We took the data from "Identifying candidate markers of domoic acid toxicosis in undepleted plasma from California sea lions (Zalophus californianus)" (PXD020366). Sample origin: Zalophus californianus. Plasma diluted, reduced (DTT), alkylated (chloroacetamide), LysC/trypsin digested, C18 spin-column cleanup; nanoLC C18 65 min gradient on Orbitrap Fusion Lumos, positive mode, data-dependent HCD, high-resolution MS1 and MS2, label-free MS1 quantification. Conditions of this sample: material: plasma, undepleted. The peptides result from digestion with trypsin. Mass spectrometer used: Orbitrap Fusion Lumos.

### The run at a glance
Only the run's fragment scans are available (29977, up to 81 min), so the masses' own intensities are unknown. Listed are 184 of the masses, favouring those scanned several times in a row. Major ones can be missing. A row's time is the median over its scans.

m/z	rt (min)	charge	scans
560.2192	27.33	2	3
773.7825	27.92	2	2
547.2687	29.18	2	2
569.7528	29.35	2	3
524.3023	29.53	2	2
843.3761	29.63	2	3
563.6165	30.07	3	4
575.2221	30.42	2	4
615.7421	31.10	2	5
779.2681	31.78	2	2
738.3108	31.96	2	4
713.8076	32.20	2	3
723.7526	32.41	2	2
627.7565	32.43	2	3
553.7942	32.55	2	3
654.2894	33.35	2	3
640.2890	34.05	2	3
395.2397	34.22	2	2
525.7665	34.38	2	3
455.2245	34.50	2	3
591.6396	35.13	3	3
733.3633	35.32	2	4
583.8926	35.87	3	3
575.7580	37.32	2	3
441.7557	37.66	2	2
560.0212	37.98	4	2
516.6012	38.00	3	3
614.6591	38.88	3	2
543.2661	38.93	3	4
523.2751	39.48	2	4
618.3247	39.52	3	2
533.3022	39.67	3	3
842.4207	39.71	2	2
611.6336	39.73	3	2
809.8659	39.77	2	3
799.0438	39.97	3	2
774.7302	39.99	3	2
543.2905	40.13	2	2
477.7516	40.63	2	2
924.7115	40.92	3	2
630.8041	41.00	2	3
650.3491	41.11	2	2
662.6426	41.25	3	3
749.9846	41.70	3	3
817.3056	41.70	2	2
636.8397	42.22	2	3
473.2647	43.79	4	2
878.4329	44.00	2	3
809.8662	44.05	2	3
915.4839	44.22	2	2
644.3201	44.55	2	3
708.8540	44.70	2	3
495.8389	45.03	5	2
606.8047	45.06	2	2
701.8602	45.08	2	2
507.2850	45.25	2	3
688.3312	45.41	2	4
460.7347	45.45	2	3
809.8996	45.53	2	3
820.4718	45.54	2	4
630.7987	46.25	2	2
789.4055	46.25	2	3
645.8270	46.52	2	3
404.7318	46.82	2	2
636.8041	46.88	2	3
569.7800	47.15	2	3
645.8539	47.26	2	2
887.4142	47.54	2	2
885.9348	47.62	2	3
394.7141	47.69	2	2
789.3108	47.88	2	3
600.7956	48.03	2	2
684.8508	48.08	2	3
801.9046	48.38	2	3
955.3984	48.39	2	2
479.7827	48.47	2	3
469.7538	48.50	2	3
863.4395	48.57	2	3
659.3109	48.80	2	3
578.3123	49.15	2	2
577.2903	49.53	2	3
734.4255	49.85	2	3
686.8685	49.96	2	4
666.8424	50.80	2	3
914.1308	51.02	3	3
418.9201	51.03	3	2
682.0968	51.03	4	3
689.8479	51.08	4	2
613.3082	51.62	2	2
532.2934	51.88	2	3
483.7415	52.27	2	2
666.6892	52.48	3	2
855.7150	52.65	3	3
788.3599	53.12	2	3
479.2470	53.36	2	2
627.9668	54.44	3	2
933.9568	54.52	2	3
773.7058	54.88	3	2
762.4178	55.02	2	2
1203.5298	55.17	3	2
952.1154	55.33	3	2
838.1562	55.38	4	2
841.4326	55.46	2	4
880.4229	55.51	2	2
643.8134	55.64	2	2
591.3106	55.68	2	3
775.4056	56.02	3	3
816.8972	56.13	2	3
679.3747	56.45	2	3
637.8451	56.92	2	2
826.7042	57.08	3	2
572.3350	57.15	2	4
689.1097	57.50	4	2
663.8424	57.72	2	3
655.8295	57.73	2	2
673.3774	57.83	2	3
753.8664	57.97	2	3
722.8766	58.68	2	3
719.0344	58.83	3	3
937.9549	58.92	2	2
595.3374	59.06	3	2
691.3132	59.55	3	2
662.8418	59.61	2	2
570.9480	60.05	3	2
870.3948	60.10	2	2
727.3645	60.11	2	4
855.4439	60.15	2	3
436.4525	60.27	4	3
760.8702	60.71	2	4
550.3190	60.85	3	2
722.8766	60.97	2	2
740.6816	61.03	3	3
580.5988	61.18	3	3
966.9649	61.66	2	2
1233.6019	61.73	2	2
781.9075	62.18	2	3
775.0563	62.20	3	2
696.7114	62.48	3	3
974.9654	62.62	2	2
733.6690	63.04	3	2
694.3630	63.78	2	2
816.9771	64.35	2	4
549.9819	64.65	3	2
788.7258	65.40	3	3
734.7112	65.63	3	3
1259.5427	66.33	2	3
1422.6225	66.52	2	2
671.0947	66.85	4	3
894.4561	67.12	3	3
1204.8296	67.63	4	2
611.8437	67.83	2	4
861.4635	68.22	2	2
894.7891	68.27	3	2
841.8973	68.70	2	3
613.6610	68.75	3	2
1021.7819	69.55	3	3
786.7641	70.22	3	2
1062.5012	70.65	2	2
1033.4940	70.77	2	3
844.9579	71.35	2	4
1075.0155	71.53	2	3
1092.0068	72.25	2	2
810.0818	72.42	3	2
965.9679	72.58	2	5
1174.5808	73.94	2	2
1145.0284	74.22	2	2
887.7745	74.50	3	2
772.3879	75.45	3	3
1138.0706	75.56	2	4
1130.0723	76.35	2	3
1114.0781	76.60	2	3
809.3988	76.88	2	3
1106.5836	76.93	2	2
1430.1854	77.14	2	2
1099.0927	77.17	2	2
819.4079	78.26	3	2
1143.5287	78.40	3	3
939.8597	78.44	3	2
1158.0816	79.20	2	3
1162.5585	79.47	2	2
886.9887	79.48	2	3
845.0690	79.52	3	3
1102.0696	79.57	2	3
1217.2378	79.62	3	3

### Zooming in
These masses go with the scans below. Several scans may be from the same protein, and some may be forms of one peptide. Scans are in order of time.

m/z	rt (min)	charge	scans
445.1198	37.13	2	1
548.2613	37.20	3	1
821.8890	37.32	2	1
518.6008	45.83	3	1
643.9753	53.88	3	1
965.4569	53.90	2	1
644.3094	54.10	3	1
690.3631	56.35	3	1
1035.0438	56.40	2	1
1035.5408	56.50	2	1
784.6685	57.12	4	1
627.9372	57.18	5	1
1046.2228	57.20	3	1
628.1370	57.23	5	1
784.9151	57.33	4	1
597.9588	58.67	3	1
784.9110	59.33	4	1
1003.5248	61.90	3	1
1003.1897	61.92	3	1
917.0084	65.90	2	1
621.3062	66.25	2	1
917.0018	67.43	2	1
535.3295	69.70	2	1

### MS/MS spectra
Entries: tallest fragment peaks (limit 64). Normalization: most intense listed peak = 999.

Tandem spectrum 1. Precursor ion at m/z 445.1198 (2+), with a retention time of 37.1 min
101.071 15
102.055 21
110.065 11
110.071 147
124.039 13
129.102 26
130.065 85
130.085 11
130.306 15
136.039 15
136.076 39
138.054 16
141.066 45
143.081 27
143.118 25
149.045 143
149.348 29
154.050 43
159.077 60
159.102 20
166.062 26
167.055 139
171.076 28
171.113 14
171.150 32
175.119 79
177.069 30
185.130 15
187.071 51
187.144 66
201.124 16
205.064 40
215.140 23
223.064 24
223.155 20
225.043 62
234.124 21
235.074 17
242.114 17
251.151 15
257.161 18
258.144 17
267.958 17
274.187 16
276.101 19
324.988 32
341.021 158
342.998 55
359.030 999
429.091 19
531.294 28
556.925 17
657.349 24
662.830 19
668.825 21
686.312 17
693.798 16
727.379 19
Peak annotations: no assignments
First choice: unassigned

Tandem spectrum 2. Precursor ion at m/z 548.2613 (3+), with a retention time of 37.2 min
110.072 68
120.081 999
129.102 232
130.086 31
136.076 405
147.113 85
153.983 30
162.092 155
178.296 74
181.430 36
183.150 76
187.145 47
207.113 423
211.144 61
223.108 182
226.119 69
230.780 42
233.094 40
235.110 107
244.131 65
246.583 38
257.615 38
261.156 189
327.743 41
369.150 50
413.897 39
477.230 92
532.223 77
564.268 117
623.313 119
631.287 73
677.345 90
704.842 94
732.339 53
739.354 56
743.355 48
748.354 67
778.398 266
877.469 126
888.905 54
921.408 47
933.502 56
Peak annotations: 147.113 y1 +K, 261.156 y2 +N, 477.230 y4 +SE, 564.268 y5 +S, 677.345 y6 +L, 778.398 y7 +T, 877.469 y8 +V, 623.313 y12^2, 704.842 y13^2 +Y, 748.354 y14^2 +S, 235.110 b2 +FS, 129.102 y1-H2O, 130.086 y1-NH3, 244.131 y2-NH3, 739.354 y14-H2O^2, 207.113 a2, 110.072 imm. H, 120.081 imm. F, 136.076 imm. Y
First choice: FSYSSGHVTLSSENK
Chance of being right: 99%
Competing matches: -
From: Complement C5 (C5, A0A6J2EZS2)

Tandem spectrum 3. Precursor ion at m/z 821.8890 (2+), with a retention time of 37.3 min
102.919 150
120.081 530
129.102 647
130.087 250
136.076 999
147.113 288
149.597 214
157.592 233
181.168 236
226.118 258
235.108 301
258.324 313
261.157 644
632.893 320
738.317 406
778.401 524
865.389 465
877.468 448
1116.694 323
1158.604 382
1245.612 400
The same neutral mass as scan 2, in a different charge state and at about the same time. Shared peaks include that scan's b2, y1, y2, y7 and y8.
Peak annotations: 147.113 y1 +K, 261.157 y2 +N, 778.401 y7, 877.468 y8 +V, 1245.612 y12, 235.108 b2 +FS, 865.389 b8, 129.102 y1-H2O, 130.087 y1-NH3, 120.081 imm. F, 136.076 imm. Y
First choice: FSYSSGHVTLSSENK
Chance of being right: 90%
Competing matches: -
From: Complement C5 (C5, A0A6J2EZS2)

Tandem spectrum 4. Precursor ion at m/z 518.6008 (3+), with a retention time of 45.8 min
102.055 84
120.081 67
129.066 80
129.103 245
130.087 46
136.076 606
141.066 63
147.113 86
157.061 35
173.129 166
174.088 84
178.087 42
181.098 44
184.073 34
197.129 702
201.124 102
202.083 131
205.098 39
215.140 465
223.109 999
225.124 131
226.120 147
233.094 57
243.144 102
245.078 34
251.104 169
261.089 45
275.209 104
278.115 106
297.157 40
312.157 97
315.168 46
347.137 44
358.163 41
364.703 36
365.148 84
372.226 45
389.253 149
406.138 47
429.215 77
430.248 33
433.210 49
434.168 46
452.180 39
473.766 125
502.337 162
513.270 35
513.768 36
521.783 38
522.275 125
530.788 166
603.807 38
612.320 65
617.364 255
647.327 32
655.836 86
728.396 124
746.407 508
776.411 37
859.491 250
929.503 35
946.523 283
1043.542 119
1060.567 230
Peak annotations: 147.113 y1 +K, 275.209 y2 +K, 389.253 y3 +N, 502.337 y4 +L, 617.364 y5 +D, 746.407 y6 +E, 859.491 y7 +L, 430.248 y7^2, 946.523 y8 +S, 473.766 y8^2, 1060.567 y9 +N, 530.788 y9^2, 612.320 y10^2 +Y, 655.836 y11^2 +S, 129.103 y1-H2O, 130.087 y1-NH3, 372.226 y3-NH3, 728.396 y6-H2O, 364.703 y6-H2O^2, 929.503 y8-NH3, 1043.542 y9-NH3, 521.783 y9-H2O^2, 522.275 y9-NH3^2, 603.807 y10-NH3^2, 647.327 y11-NH3^2, 225.124 b2-H2O, 312.157 b3-H2O, 102.055 a1, 215.140 a2, 173.129 LS-CO internal, 174.088 NS-CO internal, 184.073 NS-H2O internal, 201.124 LS internal, 202.083 NS internal, 223.109 SY-CO internal, 233.094 SY-H2O internal, 243.144 NK internal, 245.078 ED internal, 251.104 SY internal, 278.115 YN internal, 297.157 NSL-H2O internal, 315.168 NSL internal, 347.137 SYN-H2O internal, 358.163 LED internal, 365.148 SYN internal, 452.180 SYNS internal, 136.076 imm. Y
First choice: ELSYNSLEDLNKK via the M+1 peak
Chance of being right: 99%
Competing matches: -
From: Complement C5 (C5, A0A6J2EZS2)

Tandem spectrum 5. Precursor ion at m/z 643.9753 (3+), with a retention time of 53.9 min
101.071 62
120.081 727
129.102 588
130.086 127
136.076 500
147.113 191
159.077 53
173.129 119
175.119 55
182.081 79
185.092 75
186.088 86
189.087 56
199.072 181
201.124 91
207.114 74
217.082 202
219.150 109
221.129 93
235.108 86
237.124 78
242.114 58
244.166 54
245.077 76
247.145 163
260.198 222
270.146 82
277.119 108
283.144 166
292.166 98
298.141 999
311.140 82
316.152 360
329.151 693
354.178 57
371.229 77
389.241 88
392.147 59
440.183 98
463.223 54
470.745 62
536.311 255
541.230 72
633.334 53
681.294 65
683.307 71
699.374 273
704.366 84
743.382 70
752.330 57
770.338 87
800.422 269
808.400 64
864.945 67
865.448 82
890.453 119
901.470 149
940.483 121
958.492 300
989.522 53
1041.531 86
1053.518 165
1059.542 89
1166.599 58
Peak annotations: 147.113 y1 +K, 260.198 y2 +I, 389.241 y3 +E, 536.311 y4 +F, 699.374 y5 +Y, 800.422 y6 +T, 901.470 y7 +T, 958.492 y8 +G, 1059.542 y9 +T, 292.166 b2 +YK, 683.307 b5 +EDF, 770.338 b6 +S, 129.102 y1-H2O, 130.086 y1-NH3, 371.229 y3-H2O, 940.483 y8-H2O, 470.745 y8-H2O^2, 1041.531 y9-H2O, 752.330 b6-H2O, 392.147 EDF internal, 440.183 YFE internal, 541.230 TYFE internal, 120.081 imm. F, 136.076 imm. Y
First choice: YKEDFSTTGTTYFEIK
Chance of being right: 99%
Competing matches: -
From: Complement C5 (C5, A0A6J2EZS2)

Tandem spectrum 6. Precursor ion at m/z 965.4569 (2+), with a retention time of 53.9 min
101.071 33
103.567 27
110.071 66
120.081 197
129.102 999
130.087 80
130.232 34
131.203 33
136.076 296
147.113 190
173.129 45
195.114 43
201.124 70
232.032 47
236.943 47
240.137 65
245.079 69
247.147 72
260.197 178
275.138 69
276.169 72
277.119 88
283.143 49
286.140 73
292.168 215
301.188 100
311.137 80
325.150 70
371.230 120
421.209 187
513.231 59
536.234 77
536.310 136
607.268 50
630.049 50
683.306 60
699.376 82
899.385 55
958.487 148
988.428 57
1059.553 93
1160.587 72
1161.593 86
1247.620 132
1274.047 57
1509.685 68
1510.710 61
The same neutral mass as scan 5, at another charge and at about the same time. Recurring here: scan 5's b2, b5, y1, y2, y4, y5, y8 and y9.
Peak annotations: 147.113 y1 +K, 260.197 y2 +I, 536.310 y4 +FE, 699.376 y5 +Y, 958.487 y8 +GTT, 1059.553 y9 +T, 1160.587 y10 +T, 1247.620 y11 +S, 292.168 b2 +YK, 421.209 b3 +E, 536.234 b4 +D, 683.306 b5 +F, 129.102 y1-H2O, 130.087 y1-NH3, 371.230 y3-H2O, 275.138 b2-NH3, 607.268 b11-H2O^2, 245.079 ED internal, 277.119 FE internal, 283.143 YF-CO internal, 311.137 YF internal, 120.081 imm. F, 136.076 imm. Y, 1161.593 y10 iso1
First choice: YKEDFSTTGTTYFEIK
Chance of being right: 99%
Competing matches: -
From: Complement C5 (C5, A0A6J2EZS2)

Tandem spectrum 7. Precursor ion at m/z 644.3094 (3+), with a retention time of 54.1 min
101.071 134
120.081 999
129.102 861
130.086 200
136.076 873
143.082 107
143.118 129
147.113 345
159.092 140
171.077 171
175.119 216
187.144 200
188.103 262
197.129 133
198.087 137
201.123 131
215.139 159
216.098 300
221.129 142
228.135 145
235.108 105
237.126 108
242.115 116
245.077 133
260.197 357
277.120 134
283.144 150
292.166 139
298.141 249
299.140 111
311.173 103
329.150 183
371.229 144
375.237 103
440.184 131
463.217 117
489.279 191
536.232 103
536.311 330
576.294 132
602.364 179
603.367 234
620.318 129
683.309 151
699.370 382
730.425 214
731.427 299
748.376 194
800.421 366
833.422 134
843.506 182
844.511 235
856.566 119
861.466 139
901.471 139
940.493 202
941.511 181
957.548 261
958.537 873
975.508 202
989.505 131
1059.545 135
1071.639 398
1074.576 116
Peak annotations: 147.113 y1 +K, 260.197 y2 +I, 536.311 y4 +FE, 699.370 y5 +Y, 800.421 y6 +T, 901.471 y7 +T, 1059.545 y9 +TG, 292.166 b2 +YK, 536.232 b4 +ED, 683.309 b5 +F, 129.102 y1-H2O, 130.086 y1-NH3, 371.229 y3-H2O, 940.493 y8-H2O, 440.184 YFE internal, 120.081 imm. F, 136.076 imm. Y
First choice: YKEDFSTTGTTYFEIK via the M+1 peak
Chance of being right: 99%
Competing matches: -
From: Complement C5 (C5, A0A6J2EZS2)

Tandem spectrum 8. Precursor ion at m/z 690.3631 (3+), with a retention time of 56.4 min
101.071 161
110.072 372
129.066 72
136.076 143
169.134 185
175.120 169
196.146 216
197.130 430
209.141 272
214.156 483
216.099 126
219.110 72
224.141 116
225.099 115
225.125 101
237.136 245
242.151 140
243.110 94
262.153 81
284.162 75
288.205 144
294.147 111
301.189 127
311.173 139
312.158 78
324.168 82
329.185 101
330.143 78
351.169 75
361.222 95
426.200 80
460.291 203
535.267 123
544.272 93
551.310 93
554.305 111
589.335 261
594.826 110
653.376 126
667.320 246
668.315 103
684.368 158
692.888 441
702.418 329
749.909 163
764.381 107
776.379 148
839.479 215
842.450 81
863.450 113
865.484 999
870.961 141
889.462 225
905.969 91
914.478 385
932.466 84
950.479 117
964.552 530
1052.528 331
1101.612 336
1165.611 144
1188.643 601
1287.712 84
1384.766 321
Peak annotations: 175.120 y1 +R, 262.153 y2 +S, 361.222 y3 +V, 460.291 y4 +V, 589.335 y5 +E, 702.418 y6 +L, 865.484 y7 +Y, 964.552 y8 +V, 1101.612 y9 +H, 551.310 y9^2, 1188.643 y10 +S, 594.826 y10^2, 1287.712 y11 +V, 1384.766 y12 +P, 692.888 y12^2, 749.909 y13^2 +N, 842.450 y15^2 +GQ, 870.961 y16^2 +G, 914.478 y17^2 +S, 242.151 b2 +QL, 329.185 b3 +S, 905.969 y17-NH3^2, 224.141 b2-H2O, 225.125 b2-NH3, 311.173 b3-H2O, 312.158 b3-NH3, 426.200 b5-NH3, 667.320 b7-H2O, 764.381 b8-H2O, 863.450 b9-H2O, 950.479 b10-H2O, 544.272 b11-H2O^2, 101.071 a1, 214.156 a2, 301.189 a3, 684.368 precursor-H2O^3, 169.134 PV-CO internal, 197.130 PV internal, 209.141 HV-CO internal, 225.099 SH internal, 237.136 HV internal, 243.110 QN internal, 284.162 PVS internal, 324.168 VSH internal, 330.143 SGGQ internal, 110.072 imm. H, 136.076 imm. Y
First choice: QLSGGQNPVSHVYLEVVSR
Chance of being right: 99%
Competing matches: -
From: Complement C5 (C5, A0A6J2EZS2)

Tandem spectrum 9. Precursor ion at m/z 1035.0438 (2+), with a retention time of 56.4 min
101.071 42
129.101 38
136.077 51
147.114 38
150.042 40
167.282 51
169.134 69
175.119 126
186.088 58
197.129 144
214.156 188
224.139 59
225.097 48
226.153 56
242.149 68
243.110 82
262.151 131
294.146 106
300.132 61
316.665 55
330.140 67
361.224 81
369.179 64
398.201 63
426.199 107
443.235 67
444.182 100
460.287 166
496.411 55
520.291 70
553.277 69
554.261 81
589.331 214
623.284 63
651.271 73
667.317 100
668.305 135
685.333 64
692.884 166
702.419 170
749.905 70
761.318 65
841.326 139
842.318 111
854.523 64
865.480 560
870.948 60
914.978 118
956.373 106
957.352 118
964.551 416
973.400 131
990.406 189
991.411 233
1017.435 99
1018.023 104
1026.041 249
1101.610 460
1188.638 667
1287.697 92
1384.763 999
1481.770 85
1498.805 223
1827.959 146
The same neutral mass as scan 8, in a different charge state and at about the same time. Shared peaks include scan 8's y8, y9, y10, y11, y12, y12^2, y13^2 and y16^2.
Peak annotations: 175.119 y1 +R, 262.151 y2 +S, 361.224 y3 +V, 460.287 y4 +V, 589.331 y5 +E, 702.419 y6 +L, 865.480 y7 +Y, 964.551 y8 +V, 1101.610 y9 +H, 1188.638 y10 +S, 1287.697 y11 +V, 1384.763 y12 +P, 692.884 y12^2, 1498.805 y13 +N, 749.905 y13^2, 870.948 y16^2 +GGQ, 1827.959 y17 +S, 242.149 b2 +QL, 685.333 b7, 553.277 b11^2, 1481.770 y13-NH3, 224.139 b2-H2O, 369.179 b4-NH3, 426.199 b5-NH3, 554.261 b6-NH3, 667.317 b7-H2O, 668.305 b7-NH3, 101.071 a1, 214.156 a2, 1026.041 precursor-H2O^2, 169.134 PV-CO internal, 186.088 GQ internal, 197.129 PV internal, 225.097 SH internal, 243.110 QN internal, 300.132 GQN internal, 330.140 SGGQ internal, 520.291 PVSHV internal, 136.077 imm. Y
First choice: QLSGGQNPVSHVYLEVVSR
Chance of being right: 99%
Competing matches: -
From: Complement C5 (C5, A0A6J2EZS2)

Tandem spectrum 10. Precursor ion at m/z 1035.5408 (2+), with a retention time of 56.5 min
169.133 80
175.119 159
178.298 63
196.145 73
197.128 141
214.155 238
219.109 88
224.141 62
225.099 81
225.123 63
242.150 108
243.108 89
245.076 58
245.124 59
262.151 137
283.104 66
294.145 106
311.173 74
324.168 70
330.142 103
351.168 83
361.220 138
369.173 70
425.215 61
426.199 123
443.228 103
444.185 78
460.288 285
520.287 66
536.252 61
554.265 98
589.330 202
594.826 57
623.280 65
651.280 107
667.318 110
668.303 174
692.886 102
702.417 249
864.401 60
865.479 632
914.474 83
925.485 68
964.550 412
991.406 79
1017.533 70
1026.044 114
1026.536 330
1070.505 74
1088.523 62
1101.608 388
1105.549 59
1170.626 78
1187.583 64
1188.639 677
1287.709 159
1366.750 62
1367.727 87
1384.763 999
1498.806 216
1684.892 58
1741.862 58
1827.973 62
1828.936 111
Peak annotations: 175.119 y1 +R, 262.151 y2 +S, 361.220 y3 +V, 460.288 y4 +V, 589.330 y5 +E, 702.417 y6 +L, 865.479 y7 +Y, 964.550 y8 +V, 1101.608 y9 +H, 1188.639 y10 +S, 594.826 y10^2, 1287.709 y11 +V, 1384.763 y12 +P, 692.886 y12^2, 1498.806 y13 +N, 914.474 y17^2, 242.150 b2 +QL, 443.228 b5 +SGG, 1105.549 b11, 245.124 y2-NH3, 1170.626 y10-H2O, 1366.750 y12-H2O, 1367.727 y12-NH3, 224.141 b2-H2O, 225.123 b2-NH3, 311.173 b3-H2O, 425.215 b5-H2O, 426.199 b5-NH3, 554.265 b6-NH3, 667.318 b7-H2O, 668.303 b7-NH3, 1088.523 b11-NH3, 1187.583 b12-NH3, 214.155 a2, 1026.044 precursor-H2O^2, 1026.536 precursor-NH3^2, 169.133 PV-CO internal, 197.128 PV internal, 225.099 SH internal, 243.108 QN internal, 324.168 VSH internal, 330.142 SGGQ internal, 520.287 PVSHV internal
First choice: QLSGGQNPVSHVYLEVVSR via the M+1 peak
Chance of being right: 99%
Competing matches: -
From: Complement C5 (C5, A0A6J2EZS2)

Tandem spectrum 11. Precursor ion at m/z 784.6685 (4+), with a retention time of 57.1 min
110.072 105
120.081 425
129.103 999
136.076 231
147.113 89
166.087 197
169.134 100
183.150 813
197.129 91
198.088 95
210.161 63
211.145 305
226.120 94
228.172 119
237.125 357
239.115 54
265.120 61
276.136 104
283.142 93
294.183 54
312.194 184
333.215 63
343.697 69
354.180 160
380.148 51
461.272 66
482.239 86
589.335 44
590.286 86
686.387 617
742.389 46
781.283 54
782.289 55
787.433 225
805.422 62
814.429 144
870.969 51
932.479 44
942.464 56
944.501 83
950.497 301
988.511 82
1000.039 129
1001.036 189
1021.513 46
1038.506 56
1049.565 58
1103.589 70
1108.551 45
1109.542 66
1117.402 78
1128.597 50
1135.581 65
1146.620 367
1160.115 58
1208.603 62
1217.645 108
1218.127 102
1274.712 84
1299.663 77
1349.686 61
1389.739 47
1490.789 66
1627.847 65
Peak annotations: 147.113 y1 +K, 333.215 y3 +SV, 461.272 y4 +Q, 589.335 y5 +Q, 686.387 y6 +P, 343.697 y6^2, 787.433 y7 +T, 950.497 y8 +Y, 1049.565 y9 +V, 1146.620 y10 +P, 1274.712 y11 +K, 1389.739 y12 +D, 1490.789 y13 +T, 1627.847 y14 +H, 814.429 y14^2, 870.969 y15^2 +I, 944.501 y16^2 +F, 1001.036 y17^2 +L, 1160.115 y20^2 +NGF, 1349.686 y23^2 +TYD, 228.172 b2 +KV, 988.511 b9, 1135.581 b10 +F, 129.103 y1-H2O, 932.479 y8-H2O, 1128.597 y10-H2O, 805.422 y14-H2O^2, 210.161 b2-H2O, 211.145 b2-NH3, 169.134 VP-CO internal, 197.129 VP internal, 226.120 PQ internal, 237.125 TY-CO internal, 239.115 HT internal, 265.120 TY internal, 294.183 PIT-H2O internal, 312.194 PIT internal, 354.180 PQQ internal, 380.148 TYD internal, 482.239 HTDK internal, 590.286 PITYD internal, 110.072 imm. H, 120.081 imm. F, 136.076 imm. Y
First choice: KVPITYDNGFLFIHTDKPVYTPQQSVK
Chance of being right: 99%
Competing matches: -
From: Complement C5 (C5, A0A6J2EZS2)

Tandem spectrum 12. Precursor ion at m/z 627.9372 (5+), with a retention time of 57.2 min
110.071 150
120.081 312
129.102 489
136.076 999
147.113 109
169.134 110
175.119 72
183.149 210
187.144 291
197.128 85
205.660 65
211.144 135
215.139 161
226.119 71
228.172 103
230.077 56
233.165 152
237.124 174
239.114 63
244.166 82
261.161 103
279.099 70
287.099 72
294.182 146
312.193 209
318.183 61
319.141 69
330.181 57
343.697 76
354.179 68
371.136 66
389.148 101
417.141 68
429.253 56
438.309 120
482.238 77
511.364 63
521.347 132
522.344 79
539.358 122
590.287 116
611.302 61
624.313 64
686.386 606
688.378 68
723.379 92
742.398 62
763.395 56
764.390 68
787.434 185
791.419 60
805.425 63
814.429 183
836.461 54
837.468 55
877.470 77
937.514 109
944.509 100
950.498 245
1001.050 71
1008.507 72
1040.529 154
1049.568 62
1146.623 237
Same neutral mass as scan 11, in a different charge state and at about the same time. Shared peaks include that scan's y6^2, y7, y8, y9, y10, y14^2, y16^2 and y17^2.
Peak annotations: 147.113 y1 +K, 686.386 y6, 343.697 y6^2, 787.434 y7 +T, 950.498 y8 +Y, 1049.568 y9 +V, 1146.623 y10 +P, 814.429 y14^2, 944.509 y16^2 +FI, 1001.050 y17^2 +L, 228.172 b2 +KV, 438.309 b4 +PI, 539.358 b5 +T, 129.102 y1-H2O, 805.425 y14-H2O^2, 211.144 b2-NH3, 521.347 b5-H2O, 511.364 a5, 169.134 VP-CO internal, 187.144 IT-CO internal, 197.128 VP internal, 215.139 IT internal, 226.119 PQ internal, 230.077 DN internal, 233.165 FL-CO internal, 239.114 HT internal, 261.161 FL internal, 279.099 YD internal, 287.099 DNG internal, 294.182 PIT-H2O internal, 312.193 PIT internal, 318.183 GFL internal, 319.141 NGF internal, 354.179 PQQ internal, 482.238 HTDK internal, 590.287 PITYD internal, 110.071 imm. H, 120.081 imm. F, 136.076 imm. Y
First choice: KVPITYDNGFLFIHTDKPVYTPQQSVK
Chance of being right: 90%
Competing matches: -
From: Complement C5 (C5, A0A6J2EZS2)

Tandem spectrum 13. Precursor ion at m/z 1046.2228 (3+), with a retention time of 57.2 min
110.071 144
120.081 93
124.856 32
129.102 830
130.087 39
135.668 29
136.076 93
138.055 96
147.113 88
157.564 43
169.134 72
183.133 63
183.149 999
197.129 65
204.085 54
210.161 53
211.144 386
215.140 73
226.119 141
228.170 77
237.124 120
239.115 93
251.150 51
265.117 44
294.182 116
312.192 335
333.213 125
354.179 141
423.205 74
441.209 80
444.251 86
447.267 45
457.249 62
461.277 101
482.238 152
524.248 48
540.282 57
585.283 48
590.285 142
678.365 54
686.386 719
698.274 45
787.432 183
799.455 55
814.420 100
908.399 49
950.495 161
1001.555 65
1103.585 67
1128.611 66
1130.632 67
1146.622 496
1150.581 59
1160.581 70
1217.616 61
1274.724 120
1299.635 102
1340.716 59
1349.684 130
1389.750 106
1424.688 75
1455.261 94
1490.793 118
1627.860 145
Peak annotations: 147.113 y1 +K, 333.213 y3 +SV, 461.277 y4 +Q, 686.386 y6 +PQ, 787.432 y7 +T, 950.495 y8 +Y, 1146.622 y10 +PV, 1274.724 y11 +K, 1389.750 y12 +D, 1490.793 y13 +T, 1627.860 y14 +H, 814.420 y14^2, 1217.616 y21^2, 1349.684 y23^2 +TY, 228.170 b2 +KV, 129.102 y1-H2O, 130.087 y1-NH3, 444.251 y4-NH3, 1128.611 y10-H2O, 210.161 b2-H2O, 211.144 b2-NH3, 457.249 b8-H2O^2, 169.134 VP-CO internal, 197.129 VP internal, 215.140 IT internal, 226.119 PQ internal, 237.124 TY-CO internal, 239.115 HT internal, 251.150 IH internal, 265.117 TY internal, 294.182 PIT-H2O internal, 312.192 PIT internal, 354.179 PQQ internal, 441.209 PQQS internal, 482.238 HTDK internal, 540.282 PQQSV internal, 590.285 PITYD internal, 110.071 imm. H, 120.081 imm. F, 136.076 imm. Y
First choice: KVPITYDNGFLFIHTDKPVYTPQQSVK via the M+1 peak
Chance of being right: 98%
Competing matches: -
From: Complement C5 (C5, A0A6J2EZS2)

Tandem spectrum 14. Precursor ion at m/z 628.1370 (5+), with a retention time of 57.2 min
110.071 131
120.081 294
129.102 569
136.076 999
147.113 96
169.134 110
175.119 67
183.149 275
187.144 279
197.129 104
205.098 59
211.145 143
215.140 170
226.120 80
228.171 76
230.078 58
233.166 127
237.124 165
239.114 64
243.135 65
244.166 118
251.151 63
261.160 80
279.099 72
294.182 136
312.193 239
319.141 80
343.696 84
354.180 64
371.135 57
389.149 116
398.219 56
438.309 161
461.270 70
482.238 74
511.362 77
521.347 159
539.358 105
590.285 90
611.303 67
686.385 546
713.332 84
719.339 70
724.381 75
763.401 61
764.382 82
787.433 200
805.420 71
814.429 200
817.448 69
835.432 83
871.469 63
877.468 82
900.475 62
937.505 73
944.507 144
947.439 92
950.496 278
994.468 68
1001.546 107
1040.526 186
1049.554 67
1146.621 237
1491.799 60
Peak annotations: 147.113 y1 +K, 461.270 y4 +QSV, 686.385 y6 +PQ, 343.696 y6^2, 787.433 y7 +T, 950.496 y8 +Y, 1146.621 y10 +PV, 814.429 y14^2, 944.507 y16^2 +FI, 228.171 b2 +KV, 438.309 b4 +PI, 539.358 b5 +T, 817.448 b7 +YD, 129.102 y1-H2O, 805.420 y14-H2O^2, 211.145 b2-NH3, 521.347 b5-H2O, 1491.799 b13-NH3, 511.362 a5, 169.134 VP-CO internal, 187.144 IT-CO internal, 197.129 VP internal, 205.098 GF internal, 215.140 IT internal, 226.120 PQ internal, 230.078 DN internal, 233.166 FL-CO internal, 239.114 HT internal, 251.151 IH internal, 261.160 FL internal, 279.099 YD internal, 294.182 PIT-H2O internal, 312.193 PIT internal, 319.141 NGF internal, 354.180 PQQ internal, 398.219 FIH internal, 482.238 HTDK internal, 590.285 PITYD internal, 110.071 imm. H, 120.081 imm. F, 136.076 imm. Y
First choice: KVPITYDNGFLFIHTDKPVYTPQQSVK via the M+1 peak
Chance of being right: 95%
Competing matches: -
From: Complement C5 (C5, A0A6J2EZS2)

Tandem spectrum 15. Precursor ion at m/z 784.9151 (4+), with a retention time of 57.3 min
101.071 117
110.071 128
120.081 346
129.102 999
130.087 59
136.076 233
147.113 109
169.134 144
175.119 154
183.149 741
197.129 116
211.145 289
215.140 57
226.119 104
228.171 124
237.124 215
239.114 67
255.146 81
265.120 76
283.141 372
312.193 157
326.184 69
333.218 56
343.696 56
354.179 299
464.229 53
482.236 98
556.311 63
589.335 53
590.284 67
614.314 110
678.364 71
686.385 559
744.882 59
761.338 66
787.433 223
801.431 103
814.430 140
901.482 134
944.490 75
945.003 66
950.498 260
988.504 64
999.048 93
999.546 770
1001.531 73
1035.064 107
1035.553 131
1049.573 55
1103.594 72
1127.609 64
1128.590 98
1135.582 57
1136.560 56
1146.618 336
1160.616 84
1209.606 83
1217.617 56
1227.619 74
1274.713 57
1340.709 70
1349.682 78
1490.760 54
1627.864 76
Compared with scan 12, this peptide measures about 0.98 Da heavier. The peaks in common include that scan's y6, y6^2, y7, y8, y9, y10, y14^2 and y16^2.
Peak annotations: 147.113 y1 +K, 333.218 y3 +SV, 589.335 y5 +QQ, 686.385 y6 +P, 343.696 y6^2, 787.433 y7 +T, 950.498 y8 +Y, 1049.573 y9 +V, 1146.618 y10 +P, 1274.713 y11 +K, 1490.760 y13 +TD, 1627.864 y14 +H, 814.430 y14^2, 944.490 y16^2 +FI, 1160.616 y20^2, 228.171 b2 +KV, 1136.560 b10, 129.102 y1-H2O, 130.087 y1-NH3, 1128.590 y10-H2O, 1209.606 y21-NH3^2, 211.145 b2-NH3, 1035.553 b18-H2O^2, 1217.617 b21-NH3^2, 312.193 PIT internal, 354.179 PQQ internal, 482.236 HTDK internal, 590.284 PITYD internal, 101.071 imm. Q, 110.071 imm. H, 120.081 imm. F, 136.076 imm. Y
First choice: KVPITYDN(+0.98)GFLFIHTDKPVYTPQQSVK
Chance of being right: 55%
Competing matches: KVPITYDNGFLFIHTDKPVYTPQQSVK via the M+1 peak (35%)
From: Complement C5 (C5, A0A6J2EZS2)

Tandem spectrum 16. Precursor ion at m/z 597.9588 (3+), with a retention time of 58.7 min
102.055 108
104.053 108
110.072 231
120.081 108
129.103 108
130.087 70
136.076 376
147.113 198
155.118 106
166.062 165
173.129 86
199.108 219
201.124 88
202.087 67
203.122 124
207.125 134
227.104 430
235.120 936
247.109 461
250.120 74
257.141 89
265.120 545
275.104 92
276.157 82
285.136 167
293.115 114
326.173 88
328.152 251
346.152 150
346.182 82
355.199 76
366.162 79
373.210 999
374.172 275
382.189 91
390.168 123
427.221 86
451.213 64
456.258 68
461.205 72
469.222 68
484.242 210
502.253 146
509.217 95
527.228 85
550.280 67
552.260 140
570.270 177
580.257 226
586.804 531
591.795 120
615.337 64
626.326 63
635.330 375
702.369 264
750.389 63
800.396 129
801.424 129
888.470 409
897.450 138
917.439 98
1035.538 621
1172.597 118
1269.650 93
Peak annotations: 147.113 y1 +K, 276.157 y2 +E, 373.210 y3 +P, 502.253 y4 +E, 615.337 y5 +I, 702.369 y6 +S, 888.470 y8 +SV, 1035.538 y9 +F, 1172.597 y10 +H, 586.804 y10^2, 1269.650 y11 +P, 635.330 y11^2, 750.389 y13^2 +VM, 293.115 b2 +EY, 129.103 y1-H2O, 130.087 y1-NH3, 355.199 y3-H2O, 484.242 y4-H2O, 626.326 y11-H2O^2, 275.104 b2-H2O, 374.172 b3-H2O, 102.055 a1, 265.120 a2, 173.129 SI-CO internal, 199.108 EP-CO internal, 201.124 SI internal, 207.125 PH-CO internal, 227.104 EP internal, 235.120 PH internal, 257.141 HF-CO internal, 285.136 HF internal, 366.162 MPH internal, 382.189 PHF internal, 427.221 SIEP internal, 469.222 PHFS internal, 104.053 imm. M, 110.072 imm. H, 120.081 imm. F, 136.076 imm. Y
First choice: EYVMPHFSVSIEPEK
Chance of being right: 99%
Competing matches: -
From: Complement C5 (C5, A0A6J2EZS2)

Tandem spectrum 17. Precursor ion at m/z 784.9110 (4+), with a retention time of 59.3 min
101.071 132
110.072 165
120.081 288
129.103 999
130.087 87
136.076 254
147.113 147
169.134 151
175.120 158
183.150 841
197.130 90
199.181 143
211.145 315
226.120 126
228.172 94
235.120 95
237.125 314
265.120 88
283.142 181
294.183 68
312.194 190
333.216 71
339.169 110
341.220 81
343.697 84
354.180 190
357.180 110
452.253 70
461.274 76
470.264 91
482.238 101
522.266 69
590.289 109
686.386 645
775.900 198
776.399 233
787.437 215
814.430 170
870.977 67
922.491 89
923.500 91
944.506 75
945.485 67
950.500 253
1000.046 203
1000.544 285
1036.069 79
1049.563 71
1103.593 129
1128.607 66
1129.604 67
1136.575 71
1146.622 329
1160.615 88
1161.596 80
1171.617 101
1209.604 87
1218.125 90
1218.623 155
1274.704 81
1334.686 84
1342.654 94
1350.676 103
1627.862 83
Compared with scan 12, the neutral mass is about 0.97 Da heavier. Recurring here: that scan's y6, y6^2, y7, y8, y9, y10, y14^2 and y16^2.
Peak annotations: 147.113 y1 +K, 333.216 y3 +SV, 461.274 y4 +Q, 686.386 y6 +PQ, 343.697 y6^2, 787.437 y7 +T, 950.500 y8 +Y, 1049.563 y9 +V, 1146.622 y10 +P, 1274.704 y11 +K, 1627.862 y14 +HTD, 814.430 y14^2, 870.977 y15^2 +I, 944.506 y16^2 +F, 1160.615 y20^2, 1218.125 y21^2 +D, 228.172 b2 +KV, 1136.575 b10, 129.103 y1-H2O, 130.087 y1-NH3, 1128.607 y10-H2O, 1129.604 y10-NH3, 1209.604 y21-NH3^2, 211.145 b2-NH3, 294.183 PIT-H2O internal, 312.194 PIT internal, 354.180 PQQ internal, 482.238 HTDK internal, 590.289 PITYD internal, 101.071 imm. Q, 110.072 imm. H, 120.081 imm. F, 136.076 imm. Y, 1218.623 y21^2 iso1
First choice: KVPITYDN(+0.98)GFLFIHTDKPVYTPQQSVK
Chance of being right: 85%
Competing matches: -
From: Complement C5 (C5, A0A6J2EZS2)

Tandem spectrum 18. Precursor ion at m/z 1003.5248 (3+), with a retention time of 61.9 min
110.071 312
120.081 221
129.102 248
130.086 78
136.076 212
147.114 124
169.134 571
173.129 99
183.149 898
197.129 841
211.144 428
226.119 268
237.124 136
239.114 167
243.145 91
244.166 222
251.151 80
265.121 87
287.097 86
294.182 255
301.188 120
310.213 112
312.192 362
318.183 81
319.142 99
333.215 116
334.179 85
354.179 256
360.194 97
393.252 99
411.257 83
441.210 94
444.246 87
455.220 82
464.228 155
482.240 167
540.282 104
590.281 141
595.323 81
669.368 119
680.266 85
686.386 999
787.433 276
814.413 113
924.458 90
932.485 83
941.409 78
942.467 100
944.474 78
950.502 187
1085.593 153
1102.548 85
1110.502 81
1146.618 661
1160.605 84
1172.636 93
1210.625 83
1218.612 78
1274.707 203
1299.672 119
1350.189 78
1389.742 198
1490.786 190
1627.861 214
Compared with scan 17, this peptide measures about 128.06 Da lighter. Recurring here: scan 17's y6, y7, y8, y10, y11, y14, y14^2 and y20^2.
Peak annotations: 147.114 y1 +K, 333.215 y3 +SV, 686.386 y6 +PQQ, 787.433 y7 +T, 950.502 y8 +Y, 1146.618 y10 +PV, 1274.707 y11 +K, 1389.742 y12 +D, 1490.786 y13 +T, 1627.861 y14 +H, 814.413 y14^2, 1160.605 y20^2, 1299.672 y22^2 +YD, 1350.189 y23^2 +T, 197.129 b2 +VP, 310.213 b3 +I, 411.257 b4 +T, 1210.625 b21^2, 129.102 y1-H2O, 130.086 y1-NH3, 444.246 y4-NH3, 669.368 y6-NH3, 932.485 y8-H2O, 393.252 b4-H2O, 1102.548 b19-H2O^2, 169.134 a2, 183.149 PI-CO internal, 211.144 PI internal, 226.119 PQ internal, 237.124 TY-CO internal, 239.114 HT internal, 251.151 IH internal, 265.121 TY internal, 294.182 PIT-H2O internal, 312.192 PIT internal, 318.183 GFL internal, 354.179 PQQ internal, 360.194 PVY internal, 441.210 PQQS internal, 482.240 HTDK internal, 540.282 PQQSV internal, 590.281 PITYD internal, 110.071 imm. H, 120.081 imm. F, 136.076 imm. Y
First choice: VPITYDN(+0.98)GFLFIHTDKPVYTPQQSVK
Chance of being right: 70%
Competing matches: VPITYDNGFLFIHTDKPVYTPQQSVK via the M+1 peak (20%)
From: Complement C5 (C5, A0A6J2EZS2)

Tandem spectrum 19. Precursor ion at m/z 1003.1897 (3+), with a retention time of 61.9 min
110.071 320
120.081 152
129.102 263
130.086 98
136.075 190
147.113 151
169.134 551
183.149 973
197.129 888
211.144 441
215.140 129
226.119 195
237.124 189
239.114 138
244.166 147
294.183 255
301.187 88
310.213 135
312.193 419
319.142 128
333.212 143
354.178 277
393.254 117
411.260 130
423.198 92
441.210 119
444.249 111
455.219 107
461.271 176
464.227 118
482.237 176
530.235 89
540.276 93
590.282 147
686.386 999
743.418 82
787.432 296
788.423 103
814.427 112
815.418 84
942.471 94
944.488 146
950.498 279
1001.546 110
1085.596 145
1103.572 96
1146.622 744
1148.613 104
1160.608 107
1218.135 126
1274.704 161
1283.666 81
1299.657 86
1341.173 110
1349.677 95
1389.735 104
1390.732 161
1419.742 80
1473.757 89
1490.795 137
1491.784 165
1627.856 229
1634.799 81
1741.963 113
Compared with scan 11, the neutral mass is about 128.10 Da lighter. The peaks in common include scan 11's y10, y11, y12, y13, y14, y14^2, y16^2 and y23^2.
Peak annotations: 147.113 y1 +K, 333.212 y3 +SV, 461.271 y4 +Q, 686.386 y6 +PQ, 787.432 y7 +T, 950.498 y8 +Y, 1146.622 y10 +PV, 1274.704 y11 +K, 1389.735 y12 +D, 1490.795 y13 +T, 1627.856 y14 +H, 814.427 y14^2, 944.488 y16^2 +FI, 1349.677 y23^2, 197.129 b2 +VP, 310.213 b3 +I, 411.260 b4 +T, 129.102 y1-H2O, 130.086 y1-NH3, 444.249 y4-NH3, 1473.757 y13-NH3, 1341.173 y23-NH3^2, 393.254 b4-H2O, 169.134 a2, 183.149 PI-CO internal, 211.144 PI internal, 215.140 IT internal, 226.119 PQ internal, 239.114 HT internal, 294.183 PIT-H2O internal, 312.193 PIT internal, 319.142 NGF internal, 354.178 PQQ internal, 441.210 PQQS internal, 482.237 HTDK internal, 540.276 PQQSV internal, 590.282 PITYD internal, 110.071 imm. H, 120.081 imm. F, 136.075 imm. Y, 1390.732 y12 iso1
First choice: VPITYDNGFLFIHTDKPVYTPQQSVK
Chance of being right: 99%
Competing matches: -
From: Complement C5 (C5, A0A6J2EZS2)

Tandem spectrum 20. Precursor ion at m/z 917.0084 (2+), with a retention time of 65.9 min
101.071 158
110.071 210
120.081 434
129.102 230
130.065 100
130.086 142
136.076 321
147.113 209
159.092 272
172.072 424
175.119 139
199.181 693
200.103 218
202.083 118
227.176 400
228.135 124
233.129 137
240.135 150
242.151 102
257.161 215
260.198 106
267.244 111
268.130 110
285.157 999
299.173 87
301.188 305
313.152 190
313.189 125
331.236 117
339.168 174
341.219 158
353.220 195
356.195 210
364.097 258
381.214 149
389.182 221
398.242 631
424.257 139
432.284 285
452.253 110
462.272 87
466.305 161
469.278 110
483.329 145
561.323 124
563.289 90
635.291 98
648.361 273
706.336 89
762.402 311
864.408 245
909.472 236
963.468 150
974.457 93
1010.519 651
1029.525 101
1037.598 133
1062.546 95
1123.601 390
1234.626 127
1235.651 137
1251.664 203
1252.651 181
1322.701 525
Peak annotations: 147.113 y1 +K, 260.198 y2 +I, 331.236 y3 +A, 432.284 y4 +T, 561.323 y5 +E, 648.361 y6 +S, 762.402 y7 +N, 909.472 y8 +F, 1010.519 y9 +T, 1123.601 y10 +I, 1251.664 y11 +Q, 1322.701 y12 +A, 227.176 b2 +LI, 341.219 b3 +N, 398.242 b4 +G, 129.102 y1-H2O, 130.086 y1-NH3, 1234.626 y11-NH3, 381.214 b4-NH3, 199.181 a2, 172.072 NG internal, 200.103 AQ internal, 202.083 NS internal, 228.135 IN internal, 242.151 QI internal, 285.157 ING internal, 313.189 IAQ internal, 356.195 NGIA internal, 101.071 imm. Q, 120.081 imm. F
First choice: LINGIAQITFNSETAIK
Chance of being right: 99%
Competing matches: -
From: Complement C5 (C5, A0A6J2EZS2)

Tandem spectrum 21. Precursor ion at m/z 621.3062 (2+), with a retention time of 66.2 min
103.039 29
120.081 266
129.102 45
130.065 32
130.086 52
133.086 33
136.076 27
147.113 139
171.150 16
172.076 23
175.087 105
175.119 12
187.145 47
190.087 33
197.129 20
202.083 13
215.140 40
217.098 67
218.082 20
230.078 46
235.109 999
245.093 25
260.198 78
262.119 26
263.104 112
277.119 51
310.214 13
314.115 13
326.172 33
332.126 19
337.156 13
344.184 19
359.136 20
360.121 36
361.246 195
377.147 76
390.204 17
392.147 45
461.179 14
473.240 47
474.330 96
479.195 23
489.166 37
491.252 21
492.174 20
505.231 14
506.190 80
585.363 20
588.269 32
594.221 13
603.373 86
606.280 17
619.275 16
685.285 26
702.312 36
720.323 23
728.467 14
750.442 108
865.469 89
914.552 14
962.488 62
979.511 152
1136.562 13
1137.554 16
Peak annotations: 147.113 y1 +K, 260.198 y2 +I, 361.246 y3 +T, 474.330 y4 +I, 603.373 y5 +E, 750.442 y6 +F, 865.469 y7 +D, 979.511 y8 +N, 263.104 b2 +DF, 377.147 b3 +N, 492.174 b4 +D, 129.102 y1-H2O, 130.086 y1-NH3, 585.363 y5-H2O, 962.488 y8-NH3, 245.093 b2-H2O, 359.136 b3-H2O, 360.121 b3-NH3, 235.109 a2, 187.145 IT-CO internal, 197.129 IT-H2O internal, 202.083 ND-CO internal, 215.140 IT internal, 230.078 ND internal, 262.119 FN internal, 277.119 FE internal, 326.172 EIT-H2O internal, 344.184 EIT internal, 390.204 FEI internal, 392.147 DFE internal, 491.252 FEIT internal, 505.231 DFEI internal, 506.190 NDFE internal, 120.081 imm. F
First choice: DFNDFEITIK
Chance of being right: 99%
Competing matches: -
From: Complement C5 (C5, A0A6J2EZS2)

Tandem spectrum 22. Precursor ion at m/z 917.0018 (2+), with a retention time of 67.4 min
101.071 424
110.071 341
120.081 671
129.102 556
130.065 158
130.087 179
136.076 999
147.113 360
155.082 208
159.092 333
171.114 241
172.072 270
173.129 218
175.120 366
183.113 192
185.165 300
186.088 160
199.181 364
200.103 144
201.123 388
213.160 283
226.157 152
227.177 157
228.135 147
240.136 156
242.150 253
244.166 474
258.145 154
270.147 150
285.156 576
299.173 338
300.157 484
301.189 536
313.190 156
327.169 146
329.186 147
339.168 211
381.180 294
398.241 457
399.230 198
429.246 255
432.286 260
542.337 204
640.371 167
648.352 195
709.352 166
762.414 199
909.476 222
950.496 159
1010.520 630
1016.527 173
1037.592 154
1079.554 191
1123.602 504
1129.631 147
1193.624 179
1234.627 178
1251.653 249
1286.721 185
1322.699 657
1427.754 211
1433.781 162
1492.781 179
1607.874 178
The same precursor as scan 20, but 2 min later. Shared peaks include scan 20's y4, y6, y7, y8, y9, y10, y11 and y12.
Peak annotations: 147.113 y1 +K, 432.286 y4 +TAI, 648.352 y6 +SE, 762.414 y7 +N, 909.476 y8 +F, 1010.520 y9 +T, 1123.602 y10 +I, 1251.653 y11 +Q, 1322.699 y12 +A, 1492.781 y14 +GI, 227.177 b2 +LI, 398.241 b4 +NG, 129.102 y1-H2O, 130.087 y1-NH3, 1234.627 y11-NH3, 199.181 a2, 242.150 GIA internal, 285.156 ING internal, 313.190 IAQ internal, 101.071 imm. Q, 120.081 imm. F
First choice: LINGIAQITFNSETAIK
Chance of being right: 90%
Competing matches: -
From: Complement C5 (C5, A0A6J2EZS2)

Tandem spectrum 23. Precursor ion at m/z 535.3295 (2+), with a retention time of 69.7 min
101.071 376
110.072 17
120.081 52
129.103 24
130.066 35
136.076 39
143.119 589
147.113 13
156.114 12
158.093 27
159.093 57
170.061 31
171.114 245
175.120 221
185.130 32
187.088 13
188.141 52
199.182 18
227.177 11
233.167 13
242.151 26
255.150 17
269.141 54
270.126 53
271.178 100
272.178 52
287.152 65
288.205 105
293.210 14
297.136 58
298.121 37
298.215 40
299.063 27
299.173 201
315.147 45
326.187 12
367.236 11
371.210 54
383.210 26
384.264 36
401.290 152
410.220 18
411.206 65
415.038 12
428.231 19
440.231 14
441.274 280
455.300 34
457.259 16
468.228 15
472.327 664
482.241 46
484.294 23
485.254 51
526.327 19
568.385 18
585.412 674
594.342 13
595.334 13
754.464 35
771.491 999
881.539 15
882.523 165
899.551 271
Peak annotations: 175.120 y1 +R, 288.205 y2 +L, 472.327 y4 +LA, 585.412 y5 +L, 293.210 y5^2, 771.491 y6 +W, 899.551 y7 +Q, 171.114 b2 +GL, 299.173 b3 +Q, 485.254 b4 +W, 158.093 y1-NH3, 455.300 y4-NH3, 568.385 y5-NH3, 754.464 y6-NH3, 882.523 y7-NH3, 468.228 b4-NH3, 143.119 a2, 271.178 a3, 457.259 a4, 526.327 precursor-H2O^2, 185.130 LA internal, 199.182 LL-CO internal, 227.177 LL internal, 242.151 LQ internal, 287.152 QW-CO internal, 298.215 LLA internal, 315.147 QW internal, 428.231 LQW internal, 484.294 WLLA internal, 101.071 imm. Q, 159.093 imm. W
First choice: GLQWLLALR
Chance of being right: 75%
Competing matches: -

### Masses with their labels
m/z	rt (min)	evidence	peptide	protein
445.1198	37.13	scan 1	unlabelled	-
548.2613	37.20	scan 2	FSYSSGHVTLSSENK	Complement C5 (A0A6J2EZS2)
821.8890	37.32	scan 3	FSYSSGHVTLSSENK	Complement C5 (A0A6J2EZS2)
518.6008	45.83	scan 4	ELSYNSLEDLNKK via the M+1 peak	Complement C5 (A0A6J2EZS2)
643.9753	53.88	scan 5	YKEDFSTTGTTYFEIK	Complement C5 (A0A6J2EZS2)
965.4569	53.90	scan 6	YKEDFSTTGTTYFEIK	Complement C5 (A0A6J2EZS2)
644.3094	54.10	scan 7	YKEDFSTTGTTYFEIK via the M+1 peak	Complement C5 (A0A6J2EZS2)
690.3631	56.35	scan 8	QLSGGQNPVSHVYLEVVSR	Complement C5 (A0A6J2EZS2)
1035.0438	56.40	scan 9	QLSGGQNPVSHVYLEVVSR	Complement C5 (A0A6J2EZS2)
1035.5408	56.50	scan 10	QLSGGQNPVSHVYLEVVSR via the M+1 peak	Complement C5 (A0A6J2EZS2)
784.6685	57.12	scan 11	KVPITYDNGFLFIHTDKPVYTPQQSVK	Complement C5 (A0A6J2EZS2)
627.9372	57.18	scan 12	KVPITYDNGFLFIHTDKPVYTPQQSVK	Complement C5 (A0A6J2EZS2)
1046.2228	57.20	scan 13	KVPITYDNGFLFIHTDKPVYTPQQSVK via the M+1 peak	Complement C5 (A0A6J2EZS2)
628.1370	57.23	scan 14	KVPITYDNGFLFIHTDKPVYTPQQSVK via the M+1 peak	Complement C5 (A0A6J2EZS2)
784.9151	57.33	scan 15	KVPITYDN(+0.98)GFLFIHTDKPVYTPQQSVK (uncertain)	Complement C5 (A0A6J2EZS2)
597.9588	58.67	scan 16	EYVMPHFSVSIEPEK	Complement C5 (A0A6J2EZS2)
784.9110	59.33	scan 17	KVPITYDN(+0.98)GFLFIHTDKPVYTPQQSVK	Complement C5 (A0A6J2EZS2)
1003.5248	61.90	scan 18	VPITYDN(+0.98)GFLFIHTDKPVYTPQQSVK (uncertain)	Complement C5 (A0A6J2EZS2)
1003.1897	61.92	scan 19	VPITYDNGFLFIHTDKPVYTPQQSVK	Complement C5 (A0A6J2EZS2)
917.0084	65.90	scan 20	LINGIAQITFNSETAIK	Complement C5 (A0A6J2EZS2)
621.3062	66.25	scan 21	DFNDFEITIK	Complement C5 (A0A6J2EZS2)
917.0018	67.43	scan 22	LINGIAQITFNSETAIK	Complement C5 (A0A6J2EZS2)
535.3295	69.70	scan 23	GLQWLLALR (uncertain)	-

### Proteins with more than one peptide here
- Scans 2, 3, 4, 5, 6, 7, 8, 9, 10, 11, 12, 13, 14, 15, 16, 17, 18, 19, 20, 21 and 22: 9 peptides of Complement C5 (C5, A0A6J2EZS2). These scans cover residues 64-78, 91-109, 116-142, 205-235, 242-251 and 292-321 of its 1679 residues.